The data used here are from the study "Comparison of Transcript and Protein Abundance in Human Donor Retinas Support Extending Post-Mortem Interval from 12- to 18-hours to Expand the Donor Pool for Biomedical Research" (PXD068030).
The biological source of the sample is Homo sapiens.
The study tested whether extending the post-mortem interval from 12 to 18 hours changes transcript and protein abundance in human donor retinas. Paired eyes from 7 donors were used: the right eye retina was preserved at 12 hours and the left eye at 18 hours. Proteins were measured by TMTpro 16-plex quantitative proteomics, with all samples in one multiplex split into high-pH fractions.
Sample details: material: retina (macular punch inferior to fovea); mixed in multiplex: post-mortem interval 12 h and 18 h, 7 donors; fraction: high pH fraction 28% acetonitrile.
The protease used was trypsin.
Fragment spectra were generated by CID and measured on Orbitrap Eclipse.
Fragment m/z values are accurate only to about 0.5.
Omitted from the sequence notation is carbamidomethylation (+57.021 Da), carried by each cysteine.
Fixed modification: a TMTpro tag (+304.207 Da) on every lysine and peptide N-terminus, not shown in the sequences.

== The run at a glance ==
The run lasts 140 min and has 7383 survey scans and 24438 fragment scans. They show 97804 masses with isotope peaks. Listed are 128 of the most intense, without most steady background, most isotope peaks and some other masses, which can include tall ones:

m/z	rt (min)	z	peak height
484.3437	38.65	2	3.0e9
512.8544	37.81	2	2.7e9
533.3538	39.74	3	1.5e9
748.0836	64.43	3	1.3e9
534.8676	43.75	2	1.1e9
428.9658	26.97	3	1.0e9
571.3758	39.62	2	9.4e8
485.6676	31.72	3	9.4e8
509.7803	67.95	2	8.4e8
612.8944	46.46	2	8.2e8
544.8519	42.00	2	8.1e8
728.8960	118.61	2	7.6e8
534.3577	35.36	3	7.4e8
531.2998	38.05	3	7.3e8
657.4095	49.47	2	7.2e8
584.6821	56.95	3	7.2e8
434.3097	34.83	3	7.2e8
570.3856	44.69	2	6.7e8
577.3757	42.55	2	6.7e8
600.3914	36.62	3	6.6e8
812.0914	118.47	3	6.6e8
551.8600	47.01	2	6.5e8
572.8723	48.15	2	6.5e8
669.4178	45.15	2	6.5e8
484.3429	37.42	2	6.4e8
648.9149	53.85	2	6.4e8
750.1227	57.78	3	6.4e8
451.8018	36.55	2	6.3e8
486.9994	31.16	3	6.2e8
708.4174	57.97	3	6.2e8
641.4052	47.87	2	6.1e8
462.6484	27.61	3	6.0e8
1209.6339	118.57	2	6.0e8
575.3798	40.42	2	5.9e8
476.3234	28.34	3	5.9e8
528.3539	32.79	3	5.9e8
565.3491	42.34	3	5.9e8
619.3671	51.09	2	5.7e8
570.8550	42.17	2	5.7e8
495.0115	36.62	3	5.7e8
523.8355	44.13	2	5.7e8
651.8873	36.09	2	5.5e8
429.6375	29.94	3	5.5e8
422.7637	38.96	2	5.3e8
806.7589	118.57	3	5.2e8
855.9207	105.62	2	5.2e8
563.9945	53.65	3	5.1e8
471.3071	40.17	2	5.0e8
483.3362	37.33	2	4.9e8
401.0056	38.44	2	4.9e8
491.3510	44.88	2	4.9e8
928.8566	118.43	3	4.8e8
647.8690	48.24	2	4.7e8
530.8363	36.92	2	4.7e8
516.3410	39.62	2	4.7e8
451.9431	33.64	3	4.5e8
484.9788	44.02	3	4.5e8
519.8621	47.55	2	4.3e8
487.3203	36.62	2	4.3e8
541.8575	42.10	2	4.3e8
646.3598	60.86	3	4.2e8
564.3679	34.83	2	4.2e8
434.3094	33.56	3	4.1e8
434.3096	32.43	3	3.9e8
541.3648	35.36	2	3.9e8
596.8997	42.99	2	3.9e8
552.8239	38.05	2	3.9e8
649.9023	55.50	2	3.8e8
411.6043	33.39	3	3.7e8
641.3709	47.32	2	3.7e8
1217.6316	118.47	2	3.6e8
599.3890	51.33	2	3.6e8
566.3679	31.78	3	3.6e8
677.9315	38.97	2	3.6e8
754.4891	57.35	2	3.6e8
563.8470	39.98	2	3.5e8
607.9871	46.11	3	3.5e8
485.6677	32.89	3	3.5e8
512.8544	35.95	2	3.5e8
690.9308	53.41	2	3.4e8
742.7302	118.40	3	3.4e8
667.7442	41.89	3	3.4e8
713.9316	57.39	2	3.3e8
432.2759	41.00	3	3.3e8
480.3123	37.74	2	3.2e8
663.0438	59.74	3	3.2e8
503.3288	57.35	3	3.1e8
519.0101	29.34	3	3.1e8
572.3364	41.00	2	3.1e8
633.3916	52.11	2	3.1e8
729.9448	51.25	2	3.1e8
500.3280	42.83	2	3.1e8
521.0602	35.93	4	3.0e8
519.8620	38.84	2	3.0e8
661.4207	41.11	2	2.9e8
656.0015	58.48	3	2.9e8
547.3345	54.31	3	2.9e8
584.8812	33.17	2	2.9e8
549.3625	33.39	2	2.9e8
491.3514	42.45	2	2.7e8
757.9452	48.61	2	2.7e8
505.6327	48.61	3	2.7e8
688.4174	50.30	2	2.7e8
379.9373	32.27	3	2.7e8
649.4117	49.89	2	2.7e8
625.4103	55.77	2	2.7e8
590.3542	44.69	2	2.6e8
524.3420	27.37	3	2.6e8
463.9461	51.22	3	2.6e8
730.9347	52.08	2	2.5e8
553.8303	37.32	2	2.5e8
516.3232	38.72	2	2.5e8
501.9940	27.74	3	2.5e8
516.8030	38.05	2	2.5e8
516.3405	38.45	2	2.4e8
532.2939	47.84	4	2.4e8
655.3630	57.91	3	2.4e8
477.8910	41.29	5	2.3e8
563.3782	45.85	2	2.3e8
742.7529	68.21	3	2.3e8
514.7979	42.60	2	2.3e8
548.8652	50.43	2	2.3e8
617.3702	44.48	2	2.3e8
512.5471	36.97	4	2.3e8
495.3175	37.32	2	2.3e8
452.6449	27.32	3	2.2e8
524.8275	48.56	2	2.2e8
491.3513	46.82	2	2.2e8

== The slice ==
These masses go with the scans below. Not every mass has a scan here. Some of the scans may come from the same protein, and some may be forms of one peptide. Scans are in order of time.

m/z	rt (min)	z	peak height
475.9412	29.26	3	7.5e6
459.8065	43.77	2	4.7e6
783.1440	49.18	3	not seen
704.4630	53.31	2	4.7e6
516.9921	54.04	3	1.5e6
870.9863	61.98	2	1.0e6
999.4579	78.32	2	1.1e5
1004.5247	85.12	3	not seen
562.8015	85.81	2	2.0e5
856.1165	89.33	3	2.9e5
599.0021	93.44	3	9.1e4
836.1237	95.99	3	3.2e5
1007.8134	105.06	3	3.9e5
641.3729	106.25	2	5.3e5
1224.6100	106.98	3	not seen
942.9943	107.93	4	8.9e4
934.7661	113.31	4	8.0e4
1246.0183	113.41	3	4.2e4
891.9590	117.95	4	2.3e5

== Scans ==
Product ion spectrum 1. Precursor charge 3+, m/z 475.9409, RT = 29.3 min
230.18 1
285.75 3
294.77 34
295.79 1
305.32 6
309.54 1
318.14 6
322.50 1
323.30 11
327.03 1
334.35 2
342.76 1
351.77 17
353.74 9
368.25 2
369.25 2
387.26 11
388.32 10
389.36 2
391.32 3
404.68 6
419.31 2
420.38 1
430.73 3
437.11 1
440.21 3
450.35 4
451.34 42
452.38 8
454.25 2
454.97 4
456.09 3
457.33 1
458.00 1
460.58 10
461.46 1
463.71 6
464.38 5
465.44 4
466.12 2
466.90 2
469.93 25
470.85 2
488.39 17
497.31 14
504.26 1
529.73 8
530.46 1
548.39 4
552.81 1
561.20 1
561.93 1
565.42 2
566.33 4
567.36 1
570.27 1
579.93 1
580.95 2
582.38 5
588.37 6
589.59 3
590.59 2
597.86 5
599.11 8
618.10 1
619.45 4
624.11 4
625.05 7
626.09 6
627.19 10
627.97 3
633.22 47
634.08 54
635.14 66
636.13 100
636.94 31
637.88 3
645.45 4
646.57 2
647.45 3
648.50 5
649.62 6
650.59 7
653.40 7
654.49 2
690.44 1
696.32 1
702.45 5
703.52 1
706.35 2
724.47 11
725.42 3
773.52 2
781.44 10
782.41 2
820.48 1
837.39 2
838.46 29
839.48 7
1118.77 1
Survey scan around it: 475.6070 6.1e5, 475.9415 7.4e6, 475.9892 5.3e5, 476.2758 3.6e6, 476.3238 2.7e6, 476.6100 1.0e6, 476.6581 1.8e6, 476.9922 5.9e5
Annotation:
ion	m/z
y1+ +K	451.34
y2+ +H	588.37
y2++	294.77
y3+ +G	645.45
y3++	323.30
y4+ +G	702.45
y4++	351.77
y5++ +A	387.26
y6++ +S	430.73
b1+ +N	419.31
b2+ +F	566.33
b3+ +S	653.40
b4+ +A	724.47
b5+ +G	781.44
b6+ +G	838.46
b7++ +H	488.39
b2-H2O+	548.39
b4-H2O++	353.74
parent-H2O+++	469.93
y1+ 13C	452.38
b2+ 13C	567.36
y3+ 13C	646.57
b3+ 13C	654.49
y4+ 13C	703.52
b4+ 13C	725.42
b5+ 13C	782.41
b6+ 13C	839.48
Candidate: NFSAGGHK (99%)

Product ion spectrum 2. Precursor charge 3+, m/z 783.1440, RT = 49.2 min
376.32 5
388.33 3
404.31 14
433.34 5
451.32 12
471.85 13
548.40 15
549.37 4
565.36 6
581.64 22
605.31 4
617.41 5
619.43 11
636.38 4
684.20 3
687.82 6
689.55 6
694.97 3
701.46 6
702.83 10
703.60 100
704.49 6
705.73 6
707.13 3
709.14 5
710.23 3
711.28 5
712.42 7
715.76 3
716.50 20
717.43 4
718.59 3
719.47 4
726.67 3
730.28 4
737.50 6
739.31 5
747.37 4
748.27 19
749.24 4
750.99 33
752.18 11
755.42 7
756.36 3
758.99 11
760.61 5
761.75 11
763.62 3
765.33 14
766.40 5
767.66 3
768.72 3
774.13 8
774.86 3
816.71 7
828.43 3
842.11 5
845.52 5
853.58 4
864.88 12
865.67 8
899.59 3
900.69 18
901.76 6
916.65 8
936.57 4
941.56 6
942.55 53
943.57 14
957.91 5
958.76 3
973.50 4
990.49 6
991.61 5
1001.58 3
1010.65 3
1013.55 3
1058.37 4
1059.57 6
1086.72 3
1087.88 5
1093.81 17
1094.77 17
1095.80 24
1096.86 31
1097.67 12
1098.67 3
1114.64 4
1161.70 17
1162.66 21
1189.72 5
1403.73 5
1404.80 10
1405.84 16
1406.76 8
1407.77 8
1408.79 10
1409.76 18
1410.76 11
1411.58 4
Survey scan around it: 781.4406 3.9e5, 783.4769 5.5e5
Annotation:
ion	m/z
y1+ +K	451.32
y2+ +P	548.40
y3+ +A	619.43
y5+ +PE	845.52
y6+ +P	942.55
y6++	471.85
b3+ +QLA	617.41
b4+ +V	716.50
b6+ +AE	916.65
b7+ +G	973.50
b8+ +K	1405.84
b8++	703.60
b11++ +PPE	864.88
b12++ +A	900.69
y5-NH3+	828.43
y2+ 13C	549.37
b4+ 13C	717.43
y6+ 13C	943.57
b8+ 13C	1406.76
Candidate: QLAVAEGKPPEAPK (99%)

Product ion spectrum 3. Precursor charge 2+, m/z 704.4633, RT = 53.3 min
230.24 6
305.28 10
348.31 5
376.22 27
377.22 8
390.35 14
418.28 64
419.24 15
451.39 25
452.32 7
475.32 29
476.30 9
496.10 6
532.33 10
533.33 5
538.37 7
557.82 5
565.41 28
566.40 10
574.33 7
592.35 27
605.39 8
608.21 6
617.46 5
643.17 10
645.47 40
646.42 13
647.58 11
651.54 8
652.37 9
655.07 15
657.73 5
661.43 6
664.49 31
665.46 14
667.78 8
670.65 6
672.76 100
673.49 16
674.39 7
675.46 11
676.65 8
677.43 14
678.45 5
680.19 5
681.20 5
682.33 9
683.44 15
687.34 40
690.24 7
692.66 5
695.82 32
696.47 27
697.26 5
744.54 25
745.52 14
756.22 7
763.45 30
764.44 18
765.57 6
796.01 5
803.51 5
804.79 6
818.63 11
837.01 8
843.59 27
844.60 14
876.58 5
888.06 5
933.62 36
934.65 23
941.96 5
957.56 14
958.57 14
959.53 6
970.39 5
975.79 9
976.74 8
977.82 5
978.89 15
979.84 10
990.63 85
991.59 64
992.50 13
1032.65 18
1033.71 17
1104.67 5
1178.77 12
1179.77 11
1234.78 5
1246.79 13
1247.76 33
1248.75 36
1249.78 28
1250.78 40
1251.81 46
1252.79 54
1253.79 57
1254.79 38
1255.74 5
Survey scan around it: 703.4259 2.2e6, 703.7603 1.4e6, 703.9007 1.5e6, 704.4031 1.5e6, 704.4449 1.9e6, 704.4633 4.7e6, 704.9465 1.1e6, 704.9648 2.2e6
Annotation:
ion	m/z
y1+ +K	451.39
y3+ +QI	692.66
y4+ +A	763.45
y5+ +L	876.58
b2+ +NL	532.33
b3+ +L	645.47
b6+ +AQI	957.56
y3-NH3+	675.46
a3+	617.46
parent-H2O++	695.82
y1+ 13C	452.32
b3+ 13C	646.42
y4+ 13C	764.44
Candidate: NLLAQIK (45%); else LGIQQLK (10%); else LGGGVGVIK (10%)
Another sequence also explains some of the peaks.

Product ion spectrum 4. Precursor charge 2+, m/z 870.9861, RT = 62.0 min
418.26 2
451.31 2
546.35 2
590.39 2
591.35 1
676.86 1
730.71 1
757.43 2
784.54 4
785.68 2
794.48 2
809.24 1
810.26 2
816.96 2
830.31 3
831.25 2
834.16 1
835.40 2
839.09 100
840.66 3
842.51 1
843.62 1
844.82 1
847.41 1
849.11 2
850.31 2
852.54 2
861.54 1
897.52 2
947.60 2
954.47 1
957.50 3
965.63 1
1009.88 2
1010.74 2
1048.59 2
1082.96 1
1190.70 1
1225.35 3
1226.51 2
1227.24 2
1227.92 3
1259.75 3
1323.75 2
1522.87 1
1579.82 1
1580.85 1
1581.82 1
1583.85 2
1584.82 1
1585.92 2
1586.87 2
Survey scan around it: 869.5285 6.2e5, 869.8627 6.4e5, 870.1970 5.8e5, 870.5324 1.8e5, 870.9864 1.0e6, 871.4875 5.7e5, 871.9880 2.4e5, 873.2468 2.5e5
Annotation:
ion	m/z
y7+	784.54
y11+	1323.75
b1+ +I	418.26
b4+ +QM[Oxidation]T	794.48
b5+ +Y	957.50
y7+ 13C	785.68
Candidate: IQM[Oxidation]TYPLQGLTR (75%)

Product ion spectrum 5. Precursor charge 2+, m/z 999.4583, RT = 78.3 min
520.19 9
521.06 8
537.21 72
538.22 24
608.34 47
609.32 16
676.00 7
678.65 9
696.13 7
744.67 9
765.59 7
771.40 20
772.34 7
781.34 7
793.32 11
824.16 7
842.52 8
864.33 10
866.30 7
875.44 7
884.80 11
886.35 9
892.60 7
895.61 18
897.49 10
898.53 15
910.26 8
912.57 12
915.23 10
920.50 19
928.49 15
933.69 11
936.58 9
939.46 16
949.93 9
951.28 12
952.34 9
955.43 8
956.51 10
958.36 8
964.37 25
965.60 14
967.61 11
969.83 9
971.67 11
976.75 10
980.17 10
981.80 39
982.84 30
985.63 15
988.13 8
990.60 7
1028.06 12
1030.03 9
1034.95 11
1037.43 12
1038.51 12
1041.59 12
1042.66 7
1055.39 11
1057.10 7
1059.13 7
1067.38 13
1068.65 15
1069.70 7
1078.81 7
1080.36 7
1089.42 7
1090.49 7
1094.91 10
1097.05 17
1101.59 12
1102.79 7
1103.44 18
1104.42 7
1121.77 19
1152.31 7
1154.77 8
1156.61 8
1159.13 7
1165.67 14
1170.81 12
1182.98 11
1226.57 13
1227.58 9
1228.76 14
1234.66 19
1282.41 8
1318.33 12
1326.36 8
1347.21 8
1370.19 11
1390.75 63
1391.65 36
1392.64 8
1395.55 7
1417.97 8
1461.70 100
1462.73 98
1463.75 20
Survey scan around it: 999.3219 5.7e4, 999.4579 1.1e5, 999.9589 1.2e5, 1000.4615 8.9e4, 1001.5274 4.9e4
Annotation:
ion	m/z
y5+	537.21
y6+ +A	608.34
y7+ +Y	771.40
y8+ +A	842.52
y10+ +TC	1103.44
y11+ +M	1234.66
b5+	895.61
b7+ +TC	1156.61
b9+ +AY	1390.75
b10+ +A	1461.70
parent-H2O++	990.60
y5+ 13C	538.22
y6+ 13C	609.32
y7+ 13C	772.34
y10+ 13C	1104.42
b9+ 13C	1391.65
b10+ 13C	1462.73
Candidate: SSWVMTCAYAPSGNY (55%)

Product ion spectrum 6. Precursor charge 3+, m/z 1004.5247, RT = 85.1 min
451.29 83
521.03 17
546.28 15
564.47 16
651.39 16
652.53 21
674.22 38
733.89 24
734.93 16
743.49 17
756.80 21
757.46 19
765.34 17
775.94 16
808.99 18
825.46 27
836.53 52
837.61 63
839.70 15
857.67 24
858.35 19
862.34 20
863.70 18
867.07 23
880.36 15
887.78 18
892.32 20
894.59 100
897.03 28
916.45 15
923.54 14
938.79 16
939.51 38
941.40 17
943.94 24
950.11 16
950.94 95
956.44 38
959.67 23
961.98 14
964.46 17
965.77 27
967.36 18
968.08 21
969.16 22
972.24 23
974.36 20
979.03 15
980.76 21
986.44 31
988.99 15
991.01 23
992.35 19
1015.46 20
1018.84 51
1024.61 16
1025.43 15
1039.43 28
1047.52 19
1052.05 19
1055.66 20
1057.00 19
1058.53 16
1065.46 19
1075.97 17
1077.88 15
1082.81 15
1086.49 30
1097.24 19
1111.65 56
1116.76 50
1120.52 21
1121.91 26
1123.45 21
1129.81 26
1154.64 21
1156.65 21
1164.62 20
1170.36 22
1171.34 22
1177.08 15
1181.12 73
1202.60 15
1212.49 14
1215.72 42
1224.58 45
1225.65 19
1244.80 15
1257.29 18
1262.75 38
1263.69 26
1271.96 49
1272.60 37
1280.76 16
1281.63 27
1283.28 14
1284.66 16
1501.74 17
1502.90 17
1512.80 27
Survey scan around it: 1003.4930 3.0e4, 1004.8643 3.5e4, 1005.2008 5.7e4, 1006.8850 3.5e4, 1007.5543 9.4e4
Annotation:
ion	m/z
y1+ +K	451.29
y2+ +L	564.47
y3+ +S	651.39
y5+ +GQ	836.53
y7+ +FQ	1111.65
b9+	1284.66
b14++	894.59
b15++ +I	950.94
b16++ +F	1024.61
b19++ +QGQ	1181.12
b8-NH3+	1120.52
b20-H2O++	1215.72
b20++ or y8+	1224.58
Candidate: SVDETTQ[Deamidated]AM[Oxidation]AFDGIIFQGQSLK (40%)

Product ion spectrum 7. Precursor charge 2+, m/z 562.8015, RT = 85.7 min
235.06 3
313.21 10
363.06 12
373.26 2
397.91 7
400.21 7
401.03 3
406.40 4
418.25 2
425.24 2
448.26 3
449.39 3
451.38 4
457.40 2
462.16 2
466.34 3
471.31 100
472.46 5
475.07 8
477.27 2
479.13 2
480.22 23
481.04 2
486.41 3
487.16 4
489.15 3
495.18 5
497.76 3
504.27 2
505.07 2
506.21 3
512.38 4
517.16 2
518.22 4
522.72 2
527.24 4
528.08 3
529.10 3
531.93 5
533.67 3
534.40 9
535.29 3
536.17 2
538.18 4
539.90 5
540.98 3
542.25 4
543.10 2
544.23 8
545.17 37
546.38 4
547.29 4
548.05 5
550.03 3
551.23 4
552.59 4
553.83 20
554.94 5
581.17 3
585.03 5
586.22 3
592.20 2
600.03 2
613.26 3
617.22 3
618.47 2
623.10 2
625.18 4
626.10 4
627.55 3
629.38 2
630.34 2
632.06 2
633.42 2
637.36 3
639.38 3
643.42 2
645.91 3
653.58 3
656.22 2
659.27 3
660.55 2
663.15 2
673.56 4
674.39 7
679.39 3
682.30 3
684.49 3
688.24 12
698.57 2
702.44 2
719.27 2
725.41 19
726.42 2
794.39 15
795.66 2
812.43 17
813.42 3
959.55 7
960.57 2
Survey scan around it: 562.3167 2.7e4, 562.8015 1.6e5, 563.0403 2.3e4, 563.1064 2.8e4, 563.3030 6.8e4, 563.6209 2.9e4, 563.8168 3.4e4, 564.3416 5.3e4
Annotation:
ion	m/z
y2+ +FF	313.21
y3+ +S	400.21
b4+	725.41
b5+ +S	812.43
b6+ +F	959.55
b5-H2O+	794.39
parent-H2O++	553.83
y3+ 13C	401.03
b4+ 13C	726.42
b5+ 13C	813.42
b6+ 13C	960.57
Candidate: TYGVSFF (95%)

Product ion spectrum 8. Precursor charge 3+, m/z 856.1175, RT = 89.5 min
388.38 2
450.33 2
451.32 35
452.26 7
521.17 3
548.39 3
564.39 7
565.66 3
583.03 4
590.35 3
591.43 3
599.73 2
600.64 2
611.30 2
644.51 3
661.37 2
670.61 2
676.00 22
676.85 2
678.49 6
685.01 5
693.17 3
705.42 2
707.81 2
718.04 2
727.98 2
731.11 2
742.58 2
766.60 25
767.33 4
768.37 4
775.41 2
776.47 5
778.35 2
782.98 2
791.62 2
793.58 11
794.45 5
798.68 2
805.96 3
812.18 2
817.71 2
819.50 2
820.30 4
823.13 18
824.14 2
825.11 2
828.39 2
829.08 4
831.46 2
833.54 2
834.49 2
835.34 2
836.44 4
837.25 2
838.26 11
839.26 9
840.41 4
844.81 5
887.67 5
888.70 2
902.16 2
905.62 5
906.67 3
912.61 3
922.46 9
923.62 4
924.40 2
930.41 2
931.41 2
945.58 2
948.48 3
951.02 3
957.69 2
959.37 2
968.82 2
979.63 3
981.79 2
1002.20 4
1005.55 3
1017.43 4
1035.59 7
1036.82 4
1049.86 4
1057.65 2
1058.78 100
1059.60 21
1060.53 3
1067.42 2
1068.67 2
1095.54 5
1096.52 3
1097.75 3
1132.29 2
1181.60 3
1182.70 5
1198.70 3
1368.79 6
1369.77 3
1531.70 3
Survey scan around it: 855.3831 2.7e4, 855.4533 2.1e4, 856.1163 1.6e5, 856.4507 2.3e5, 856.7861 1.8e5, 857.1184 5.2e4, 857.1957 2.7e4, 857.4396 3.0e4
Annotation:
ion	m/z
y1+ +K	451.32
y2+ +I	564.39
y3+ +N	678.49
y4+ +D	793.58
y5+ +E	922.46
y6+ +L	1035.59
y7+ +Y	1198.70
b3+ +SVV	590.35
b4+ +D	705.42
b6+ +EN	948.48
b7+ +F	1095.54
b8+ +S	1182.70
b9+ +W	1368.79
b10+ +Y	1531.70
b10++	766.60
b11++ +L	823.13
b15++	1058.78
y4-NH3+	776.47
y7-NH3+	1181.60
b9-H2O++	676.00
y1+ 13C	452.26
y4+ 13C	794.45
y5+ 13C	923.62
b7+ 13C	1096.52
b9+ 13C	1369.77
Candidate: SVVDENFSWYLEDNIK (99%)

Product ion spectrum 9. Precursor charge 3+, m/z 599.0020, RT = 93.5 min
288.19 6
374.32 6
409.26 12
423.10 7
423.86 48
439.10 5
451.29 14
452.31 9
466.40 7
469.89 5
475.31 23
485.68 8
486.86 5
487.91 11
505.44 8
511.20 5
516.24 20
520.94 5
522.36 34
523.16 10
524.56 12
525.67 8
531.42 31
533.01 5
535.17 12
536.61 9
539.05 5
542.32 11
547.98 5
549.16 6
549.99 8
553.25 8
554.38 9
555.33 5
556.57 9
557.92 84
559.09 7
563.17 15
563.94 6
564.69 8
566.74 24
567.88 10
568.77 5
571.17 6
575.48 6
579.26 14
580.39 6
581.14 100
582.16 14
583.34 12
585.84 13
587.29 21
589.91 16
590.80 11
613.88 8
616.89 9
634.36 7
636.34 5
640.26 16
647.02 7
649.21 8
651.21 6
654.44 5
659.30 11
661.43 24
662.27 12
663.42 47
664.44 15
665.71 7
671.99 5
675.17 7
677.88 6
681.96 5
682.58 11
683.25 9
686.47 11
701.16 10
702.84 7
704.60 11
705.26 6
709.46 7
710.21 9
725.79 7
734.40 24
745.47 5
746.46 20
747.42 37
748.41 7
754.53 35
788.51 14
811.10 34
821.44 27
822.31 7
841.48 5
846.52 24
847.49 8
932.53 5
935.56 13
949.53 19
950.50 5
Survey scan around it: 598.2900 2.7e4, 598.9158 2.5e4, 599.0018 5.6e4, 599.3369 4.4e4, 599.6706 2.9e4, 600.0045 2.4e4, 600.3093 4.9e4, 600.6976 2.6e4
Annotation:
ion	m/z
y2+ +LR	288.19
y4+ +EV	516.24
y5+ +F	663.42
y6+ +A	734.40
y7+ +S	821.44
y8+ +Q	949.53
y8++	475.31
y10++ +LV	581.14
b3+ +DVD	634.36
b4+ +L	747.42
b5+ +V	846.52
b5++	423.86
b6++ +Q	487.91
b7++ +S	531.42
b8++ +A	566.74
b9++ +F	640.26
b11++ +EV	754.53
b12++ +L	811.10
b7-H2O++	522.36
b8-H2O++	557.92
y5+ 13C	664.44
b4+ 13C	748.41
y7+ 13C	822.31
b5+ 13C	847.49
y8+ 13C	950.50
Candidate: DVDLVQSAFEVLR (99%)

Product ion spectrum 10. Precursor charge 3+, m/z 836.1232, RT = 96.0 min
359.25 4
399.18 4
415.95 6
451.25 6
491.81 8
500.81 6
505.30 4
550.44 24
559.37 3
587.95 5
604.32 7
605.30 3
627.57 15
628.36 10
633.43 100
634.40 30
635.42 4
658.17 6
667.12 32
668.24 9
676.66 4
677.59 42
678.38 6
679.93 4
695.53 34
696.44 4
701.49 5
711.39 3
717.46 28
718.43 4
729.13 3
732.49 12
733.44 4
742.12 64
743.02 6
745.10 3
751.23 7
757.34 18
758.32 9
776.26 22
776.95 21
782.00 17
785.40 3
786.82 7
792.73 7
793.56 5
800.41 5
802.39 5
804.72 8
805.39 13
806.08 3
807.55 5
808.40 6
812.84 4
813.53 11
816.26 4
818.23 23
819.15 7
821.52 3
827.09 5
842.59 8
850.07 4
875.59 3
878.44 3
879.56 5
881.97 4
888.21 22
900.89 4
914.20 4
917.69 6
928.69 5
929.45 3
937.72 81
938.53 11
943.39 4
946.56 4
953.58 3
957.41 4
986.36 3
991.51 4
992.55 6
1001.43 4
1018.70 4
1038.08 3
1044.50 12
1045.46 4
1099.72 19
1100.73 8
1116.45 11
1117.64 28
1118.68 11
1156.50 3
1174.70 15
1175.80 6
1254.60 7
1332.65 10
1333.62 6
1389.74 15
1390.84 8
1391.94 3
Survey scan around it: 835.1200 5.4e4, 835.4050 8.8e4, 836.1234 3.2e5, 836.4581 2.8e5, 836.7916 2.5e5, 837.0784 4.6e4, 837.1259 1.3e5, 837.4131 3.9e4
Annotation:
ion	m/z
y5+	633.43
y6+ +V	732.49
y8+ +CV	991.51
y11+ +PED	1332.65
y11++	667.12
y12+ +G	1389.74
y12++	695.53
y13++ +V	745.10
b2+ +AE	505.30
b3+ +V	604.32
b4+ +L	717.46
b6+ +IS	917.69
b7+ +T	1018.70
b8+ +V	1117.64
b9+ +G	1174.70
b14++	888.21
b15++ +V	937.72
b18++ +PFL	1116.45
y7-H2O+	813.53
b8-H2O+	1099.72
b10-H2O++	627.57
b3+ 13C	605.30
y5+ 13C	634.40
b4+ 13C	718.43
y6+ 13C	733.44
b8-H2O+ 13C	1100.73
b8+ 13C	1118.68
b9+ 13C	1175.80
y11+ 13C	1333.62
y12+ 13C	1390.84
Candidate: AEVLISTVGPEDCVVPFLTR (99%)

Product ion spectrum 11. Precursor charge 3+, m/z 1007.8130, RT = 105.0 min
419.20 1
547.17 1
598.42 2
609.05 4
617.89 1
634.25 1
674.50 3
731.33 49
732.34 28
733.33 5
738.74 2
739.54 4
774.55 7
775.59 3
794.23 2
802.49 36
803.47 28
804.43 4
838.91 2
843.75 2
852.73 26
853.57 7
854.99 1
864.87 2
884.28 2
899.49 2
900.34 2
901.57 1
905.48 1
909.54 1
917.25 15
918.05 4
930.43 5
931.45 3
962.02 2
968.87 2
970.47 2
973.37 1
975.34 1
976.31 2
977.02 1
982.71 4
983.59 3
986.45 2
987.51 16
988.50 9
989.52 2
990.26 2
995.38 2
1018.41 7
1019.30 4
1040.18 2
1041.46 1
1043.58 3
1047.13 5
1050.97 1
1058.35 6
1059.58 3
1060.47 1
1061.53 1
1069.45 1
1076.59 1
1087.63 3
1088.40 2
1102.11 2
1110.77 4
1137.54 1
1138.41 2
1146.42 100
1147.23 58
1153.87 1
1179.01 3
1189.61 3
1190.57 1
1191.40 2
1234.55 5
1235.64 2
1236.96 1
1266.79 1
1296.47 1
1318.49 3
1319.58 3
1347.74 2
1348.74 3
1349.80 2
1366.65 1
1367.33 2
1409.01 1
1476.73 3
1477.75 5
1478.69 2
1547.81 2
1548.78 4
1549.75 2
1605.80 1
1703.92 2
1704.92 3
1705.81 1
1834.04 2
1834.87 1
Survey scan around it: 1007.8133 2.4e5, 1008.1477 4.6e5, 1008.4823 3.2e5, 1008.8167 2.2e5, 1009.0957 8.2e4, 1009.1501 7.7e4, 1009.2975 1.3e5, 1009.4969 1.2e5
Annotation:
ion	m/z
y6+	731.33
y7+ +A	802.49
y8+ +Q	930.43
y9+ +G	987.51
y10+ +A	1058.35
y11+ +M	1189.61
y12+ +E	1318.49
b6+	986.45
b7+ +T	1087.63
b8+ +F	1234.55
b10+ +LE	1476.73
b11+ +A	1547.81
b13++ +GV	852.73
b14++ +E	917.25
b15++ +M	982.71
b18++ +AGQ	1110.77
b19++ +A	1146.42
y9-NH3+	970.47
y6+ 13C	732.34
y8+ 13C	931.45
y9+ 13C	988.50
y11+ 13C	1190.57
b8+ 13C	1235.64
Candidate: FGQDFSTFLEAGVEMAGQAPSQEDR (99%)

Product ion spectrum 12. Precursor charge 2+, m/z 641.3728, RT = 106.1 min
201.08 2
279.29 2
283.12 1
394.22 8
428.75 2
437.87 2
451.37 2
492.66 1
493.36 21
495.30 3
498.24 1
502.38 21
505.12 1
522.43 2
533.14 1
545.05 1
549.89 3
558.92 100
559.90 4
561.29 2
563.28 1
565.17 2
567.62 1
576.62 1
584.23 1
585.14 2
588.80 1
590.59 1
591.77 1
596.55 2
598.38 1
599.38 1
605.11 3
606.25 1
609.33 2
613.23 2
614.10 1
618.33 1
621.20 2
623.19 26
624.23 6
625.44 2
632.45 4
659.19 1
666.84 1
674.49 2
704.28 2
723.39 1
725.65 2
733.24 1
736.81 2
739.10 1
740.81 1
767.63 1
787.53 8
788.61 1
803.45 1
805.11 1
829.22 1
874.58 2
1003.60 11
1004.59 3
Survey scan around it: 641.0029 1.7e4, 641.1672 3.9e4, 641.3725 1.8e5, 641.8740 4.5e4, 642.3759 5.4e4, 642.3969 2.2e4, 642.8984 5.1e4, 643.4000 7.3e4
Annotation:
ion	m/z
y2+ +LF	279.29
y4+ +SE	495.30
b5+	787.53
b7+ +SE	1003.60
parent-H2O++	632.45
b5+ 13C	788.61
b7+ 13C	1004.59
Candidate: AGQLLSELF (40%); else AGQLISELF (40%)
Leucine and isoleucine cannot be told apart here.

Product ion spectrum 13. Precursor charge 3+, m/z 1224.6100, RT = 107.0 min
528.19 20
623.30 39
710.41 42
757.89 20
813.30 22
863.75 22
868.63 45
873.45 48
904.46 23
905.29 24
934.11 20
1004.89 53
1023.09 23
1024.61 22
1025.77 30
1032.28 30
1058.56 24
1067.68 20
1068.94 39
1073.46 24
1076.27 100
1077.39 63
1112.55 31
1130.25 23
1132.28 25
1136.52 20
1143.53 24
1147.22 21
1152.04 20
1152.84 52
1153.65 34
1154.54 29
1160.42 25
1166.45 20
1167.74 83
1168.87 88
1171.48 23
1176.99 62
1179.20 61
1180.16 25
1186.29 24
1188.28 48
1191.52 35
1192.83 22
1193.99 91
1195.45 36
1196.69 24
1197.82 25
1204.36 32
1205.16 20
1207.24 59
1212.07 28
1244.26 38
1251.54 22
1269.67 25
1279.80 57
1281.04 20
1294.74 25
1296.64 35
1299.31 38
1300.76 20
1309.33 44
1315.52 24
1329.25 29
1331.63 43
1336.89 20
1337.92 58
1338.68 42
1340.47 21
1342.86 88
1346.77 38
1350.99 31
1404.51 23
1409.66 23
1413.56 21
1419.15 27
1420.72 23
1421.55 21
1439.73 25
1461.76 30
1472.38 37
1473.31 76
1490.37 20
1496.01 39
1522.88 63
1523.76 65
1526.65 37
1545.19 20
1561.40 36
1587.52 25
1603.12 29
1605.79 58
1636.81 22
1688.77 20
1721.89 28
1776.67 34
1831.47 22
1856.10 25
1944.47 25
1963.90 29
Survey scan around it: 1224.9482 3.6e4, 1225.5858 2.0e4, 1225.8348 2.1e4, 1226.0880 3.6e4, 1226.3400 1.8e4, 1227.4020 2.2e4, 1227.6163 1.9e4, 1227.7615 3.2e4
Annotation:
ion	m/z
y3+ +GDK	623.30
y8+	1167.74
y10+ +GL	1337.92
y19++	1132.28
b8+	1294.74
b9+ +D	1409.66
b10+ +I	1522.88
b11+ +N	1636.81
b20-H2O++	1244.26
b10+ 13C	1523.76
Candidate: GYAFCEYVDINVTDQAIAGLN[Deamidated]GMQLGDK (75%); else GYAFCEYVDINVTDQAIAGLNGMQ[Deamidated]LGDK (5%)

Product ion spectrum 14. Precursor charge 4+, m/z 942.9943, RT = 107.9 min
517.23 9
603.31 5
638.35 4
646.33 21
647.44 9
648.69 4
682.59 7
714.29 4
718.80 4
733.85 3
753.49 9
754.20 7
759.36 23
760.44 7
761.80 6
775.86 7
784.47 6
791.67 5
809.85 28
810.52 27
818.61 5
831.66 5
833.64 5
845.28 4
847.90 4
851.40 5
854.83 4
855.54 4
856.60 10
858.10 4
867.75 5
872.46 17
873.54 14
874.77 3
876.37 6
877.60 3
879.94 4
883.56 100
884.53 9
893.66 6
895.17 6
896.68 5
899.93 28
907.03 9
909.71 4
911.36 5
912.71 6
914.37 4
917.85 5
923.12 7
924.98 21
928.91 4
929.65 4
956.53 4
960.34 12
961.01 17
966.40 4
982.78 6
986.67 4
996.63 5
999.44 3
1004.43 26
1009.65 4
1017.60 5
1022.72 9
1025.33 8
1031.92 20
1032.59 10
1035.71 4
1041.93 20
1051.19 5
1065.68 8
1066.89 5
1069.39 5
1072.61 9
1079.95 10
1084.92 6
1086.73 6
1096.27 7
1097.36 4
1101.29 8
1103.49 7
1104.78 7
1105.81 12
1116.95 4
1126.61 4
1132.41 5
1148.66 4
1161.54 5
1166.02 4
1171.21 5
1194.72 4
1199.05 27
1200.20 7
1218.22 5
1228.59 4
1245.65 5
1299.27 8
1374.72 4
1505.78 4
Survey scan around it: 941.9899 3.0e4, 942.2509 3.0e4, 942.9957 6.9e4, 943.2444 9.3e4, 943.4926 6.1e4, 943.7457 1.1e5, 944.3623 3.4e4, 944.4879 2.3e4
Annotation:
ion	m/z
y4+	517.23
y5+ +E	646.33
y6+ +L	759.36
y7+ +L	872.46
y9+ +SL	1072.61
b7++	753.49
b8++ +L	809.85
b9++ +F	883.56
b13++	1105.81
y5+ 13C	647.44
y6+ 13C	760.44
Candidate: DVDKEFYLFPTVFDENESLLLEDNIR (99%)

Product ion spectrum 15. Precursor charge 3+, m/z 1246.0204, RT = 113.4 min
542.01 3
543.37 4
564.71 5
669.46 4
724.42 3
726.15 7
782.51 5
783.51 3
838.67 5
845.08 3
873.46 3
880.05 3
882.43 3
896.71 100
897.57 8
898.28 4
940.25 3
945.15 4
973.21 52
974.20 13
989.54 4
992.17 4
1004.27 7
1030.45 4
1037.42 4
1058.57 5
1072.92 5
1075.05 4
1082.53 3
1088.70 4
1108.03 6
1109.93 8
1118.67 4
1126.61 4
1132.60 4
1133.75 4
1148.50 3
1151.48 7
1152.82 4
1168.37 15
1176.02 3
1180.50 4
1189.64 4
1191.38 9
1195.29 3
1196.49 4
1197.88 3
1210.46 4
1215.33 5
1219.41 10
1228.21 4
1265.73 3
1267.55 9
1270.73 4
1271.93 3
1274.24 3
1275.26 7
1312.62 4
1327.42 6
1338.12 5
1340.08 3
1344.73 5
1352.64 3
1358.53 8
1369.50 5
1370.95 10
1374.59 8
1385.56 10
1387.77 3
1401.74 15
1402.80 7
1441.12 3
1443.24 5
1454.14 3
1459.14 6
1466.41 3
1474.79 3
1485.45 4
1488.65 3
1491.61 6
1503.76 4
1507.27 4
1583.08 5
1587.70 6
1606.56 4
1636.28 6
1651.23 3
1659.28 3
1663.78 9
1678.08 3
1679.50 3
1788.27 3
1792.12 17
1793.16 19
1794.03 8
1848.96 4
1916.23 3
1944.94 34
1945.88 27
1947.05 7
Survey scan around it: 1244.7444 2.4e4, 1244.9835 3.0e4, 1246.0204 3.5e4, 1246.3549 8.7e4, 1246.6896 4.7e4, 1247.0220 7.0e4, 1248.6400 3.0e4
Annotation:
ion	m/z
y9+	989.54
y10+ +V	1088.70
y11+ +T	1189.64
y13+ +PD	1401.74
y15+ +YV	1663.78
y18+ +PPS	1944.94
y18++	973.21
y19++ +D	1030.45
b13+	1792.12
b13++	896.71
b17++	1118.67
b18++ +V	1168.37
b20++ +PD	1274.24
y22-H2O++	1191.38
y13+ 13C	1402.80
b13+ 13C	1793.16
y18+ 13C	1945.88
Candidate: LERPLVDLPLLLDPPSYVPDTVDLTDDALAR (90%)

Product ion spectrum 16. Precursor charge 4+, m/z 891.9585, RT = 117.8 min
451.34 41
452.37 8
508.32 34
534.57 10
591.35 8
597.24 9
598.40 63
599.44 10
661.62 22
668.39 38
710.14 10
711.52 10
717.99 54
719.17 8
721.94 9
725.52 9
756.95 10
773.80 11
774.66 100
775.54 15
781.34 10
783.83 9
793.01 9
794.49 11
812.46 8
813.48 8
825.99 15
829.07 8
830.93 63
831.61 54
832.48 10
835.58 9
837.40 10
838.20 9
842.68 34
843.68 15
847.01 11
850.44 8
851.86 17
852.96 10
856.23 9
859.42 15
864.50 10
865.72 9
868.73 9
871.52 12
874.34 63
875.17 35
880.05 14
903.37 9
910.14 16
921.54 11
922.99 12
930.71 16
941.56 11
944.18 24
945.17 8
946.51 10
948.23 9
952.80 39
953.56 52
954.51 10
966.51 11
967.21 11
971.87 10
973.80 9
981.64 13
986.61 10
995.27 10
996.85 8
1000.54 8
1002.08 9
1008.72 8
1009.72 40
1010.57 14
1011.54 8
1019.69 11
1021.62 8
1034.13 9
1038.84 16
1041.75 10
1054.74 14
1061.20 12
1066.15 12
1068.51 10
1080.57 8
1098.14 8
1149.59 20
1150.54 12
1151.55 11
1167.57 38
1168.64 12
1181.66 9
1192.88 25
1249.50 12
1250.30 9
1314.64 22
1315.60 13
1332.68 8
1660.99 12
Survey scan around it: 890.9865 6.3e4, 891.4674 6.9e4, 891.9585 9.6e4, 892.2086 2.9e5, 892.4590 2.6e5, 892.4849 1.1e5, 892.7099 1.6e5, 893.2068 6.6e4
Annotation:
ion	m/z
y1+ +K	451.34
y2+ +G	508.32
y3+ +C	668.39
y4+ +L	781.34
y6+ +N[Deamidated]G	953.56
y7+ +D	1068.51
y8+ +L	1181.66
y8++	591.35
y11++ +CFV	794.49
y14++ +SDD	952.80
y15++ +I	1009.72
y16++ +L	1066.15
b11++	717.99
b12++ +L	774.66
b13+ +I	1660.99
b13++	830.93
b14++ +S	874.34
b19++	1192.88
y1+ 13C	452.37
y6+ 13C	954.51
Candidate: VADSSPFALELLISDDCFVLDN[Deamidated]GLCGK (98%)

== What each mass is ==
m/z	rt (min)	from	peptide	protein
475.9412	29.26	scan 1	NFSAGGHK	VDAC3
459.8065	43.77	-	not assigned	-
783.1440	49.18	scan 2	QLAVAEGKPPEAPK	MARS1
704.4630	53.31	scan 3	NLLAQIK (only a guess)	-
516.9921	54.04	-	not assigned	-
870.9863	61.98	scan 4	IQM[Oxidation]TYPLQGLTR (uncertain)	CADM1, if the peptide is right
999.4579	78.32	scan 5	SSWVMTCAYAPSGNY (uncertain)	GNB1 (or a close relative), if the peptide is right
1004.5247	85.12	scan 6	SVDETTQ[Deamidated]AM[Oxidation]AFDGIIFQGQSLK (only a guess)	U2AF2, if the peptide is right
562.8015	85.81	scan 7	TYGVSFF	TLN1 (or a close relative)
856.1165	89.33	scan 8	SVVDENFSWYLEDNIK	CP
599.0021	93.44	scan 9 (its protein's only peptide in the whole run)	DVDLVQSAFEVLR	FLCN (rests on one peptide)
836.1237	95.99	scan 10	AEVLISTVGPEDCVVPFLTR	MARS1
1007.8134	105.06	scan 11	FGQDFSTFLEAGVEMAGQAPSQEDR	TLN1
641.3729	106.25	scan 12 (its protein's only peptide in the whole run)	AGQLLSELF (only a guess)	CES1 (or a close relative), if the peptide is right (rests on one peptide)
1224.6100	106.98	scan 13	GYAFCEYVDINVTDQAIAGLN[Deamidated]GMQLGDK (uncertain)	U2AF2, if the peptide is right
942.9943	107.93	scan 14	DVDKEFYLFPTVFDENESLLLEDNIR	CP
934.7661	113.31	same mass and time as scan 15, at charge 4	LERPLVDLPLLLDPPSYVPDTVDLTDDALAR	PANK4
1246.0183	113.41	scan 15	LERPLVDLPLLLDPPSYVPDTVDLTDDALAR	PANK4
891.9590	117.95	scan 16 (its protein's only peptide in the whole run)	VADSSPFALELLISDDCFVLDN[Deamidated]GLCGK	CAPG (rests on one peptide)

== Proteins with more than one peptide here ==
- Scans 2 and 10: 2 peptides of Methionine--tRNA ligase, cytoplasmic (MARS1, P56192). These scans cover residues 26-45 and 882-895 of its 900 residues.
- Scans 7 and 11: 2 peptides of Talin-1 (TLN1, Q9Y490). These scans cover residues 307-313 and 1274-1298 of its 2541 residues. 1 of the peptides could also come from a close relative.
- Scans 8 and 14: 2 peptides of Ceruloplasmin (CP, P00450). These scans cover residues 222-237 and 573-598 of its 1065 residues.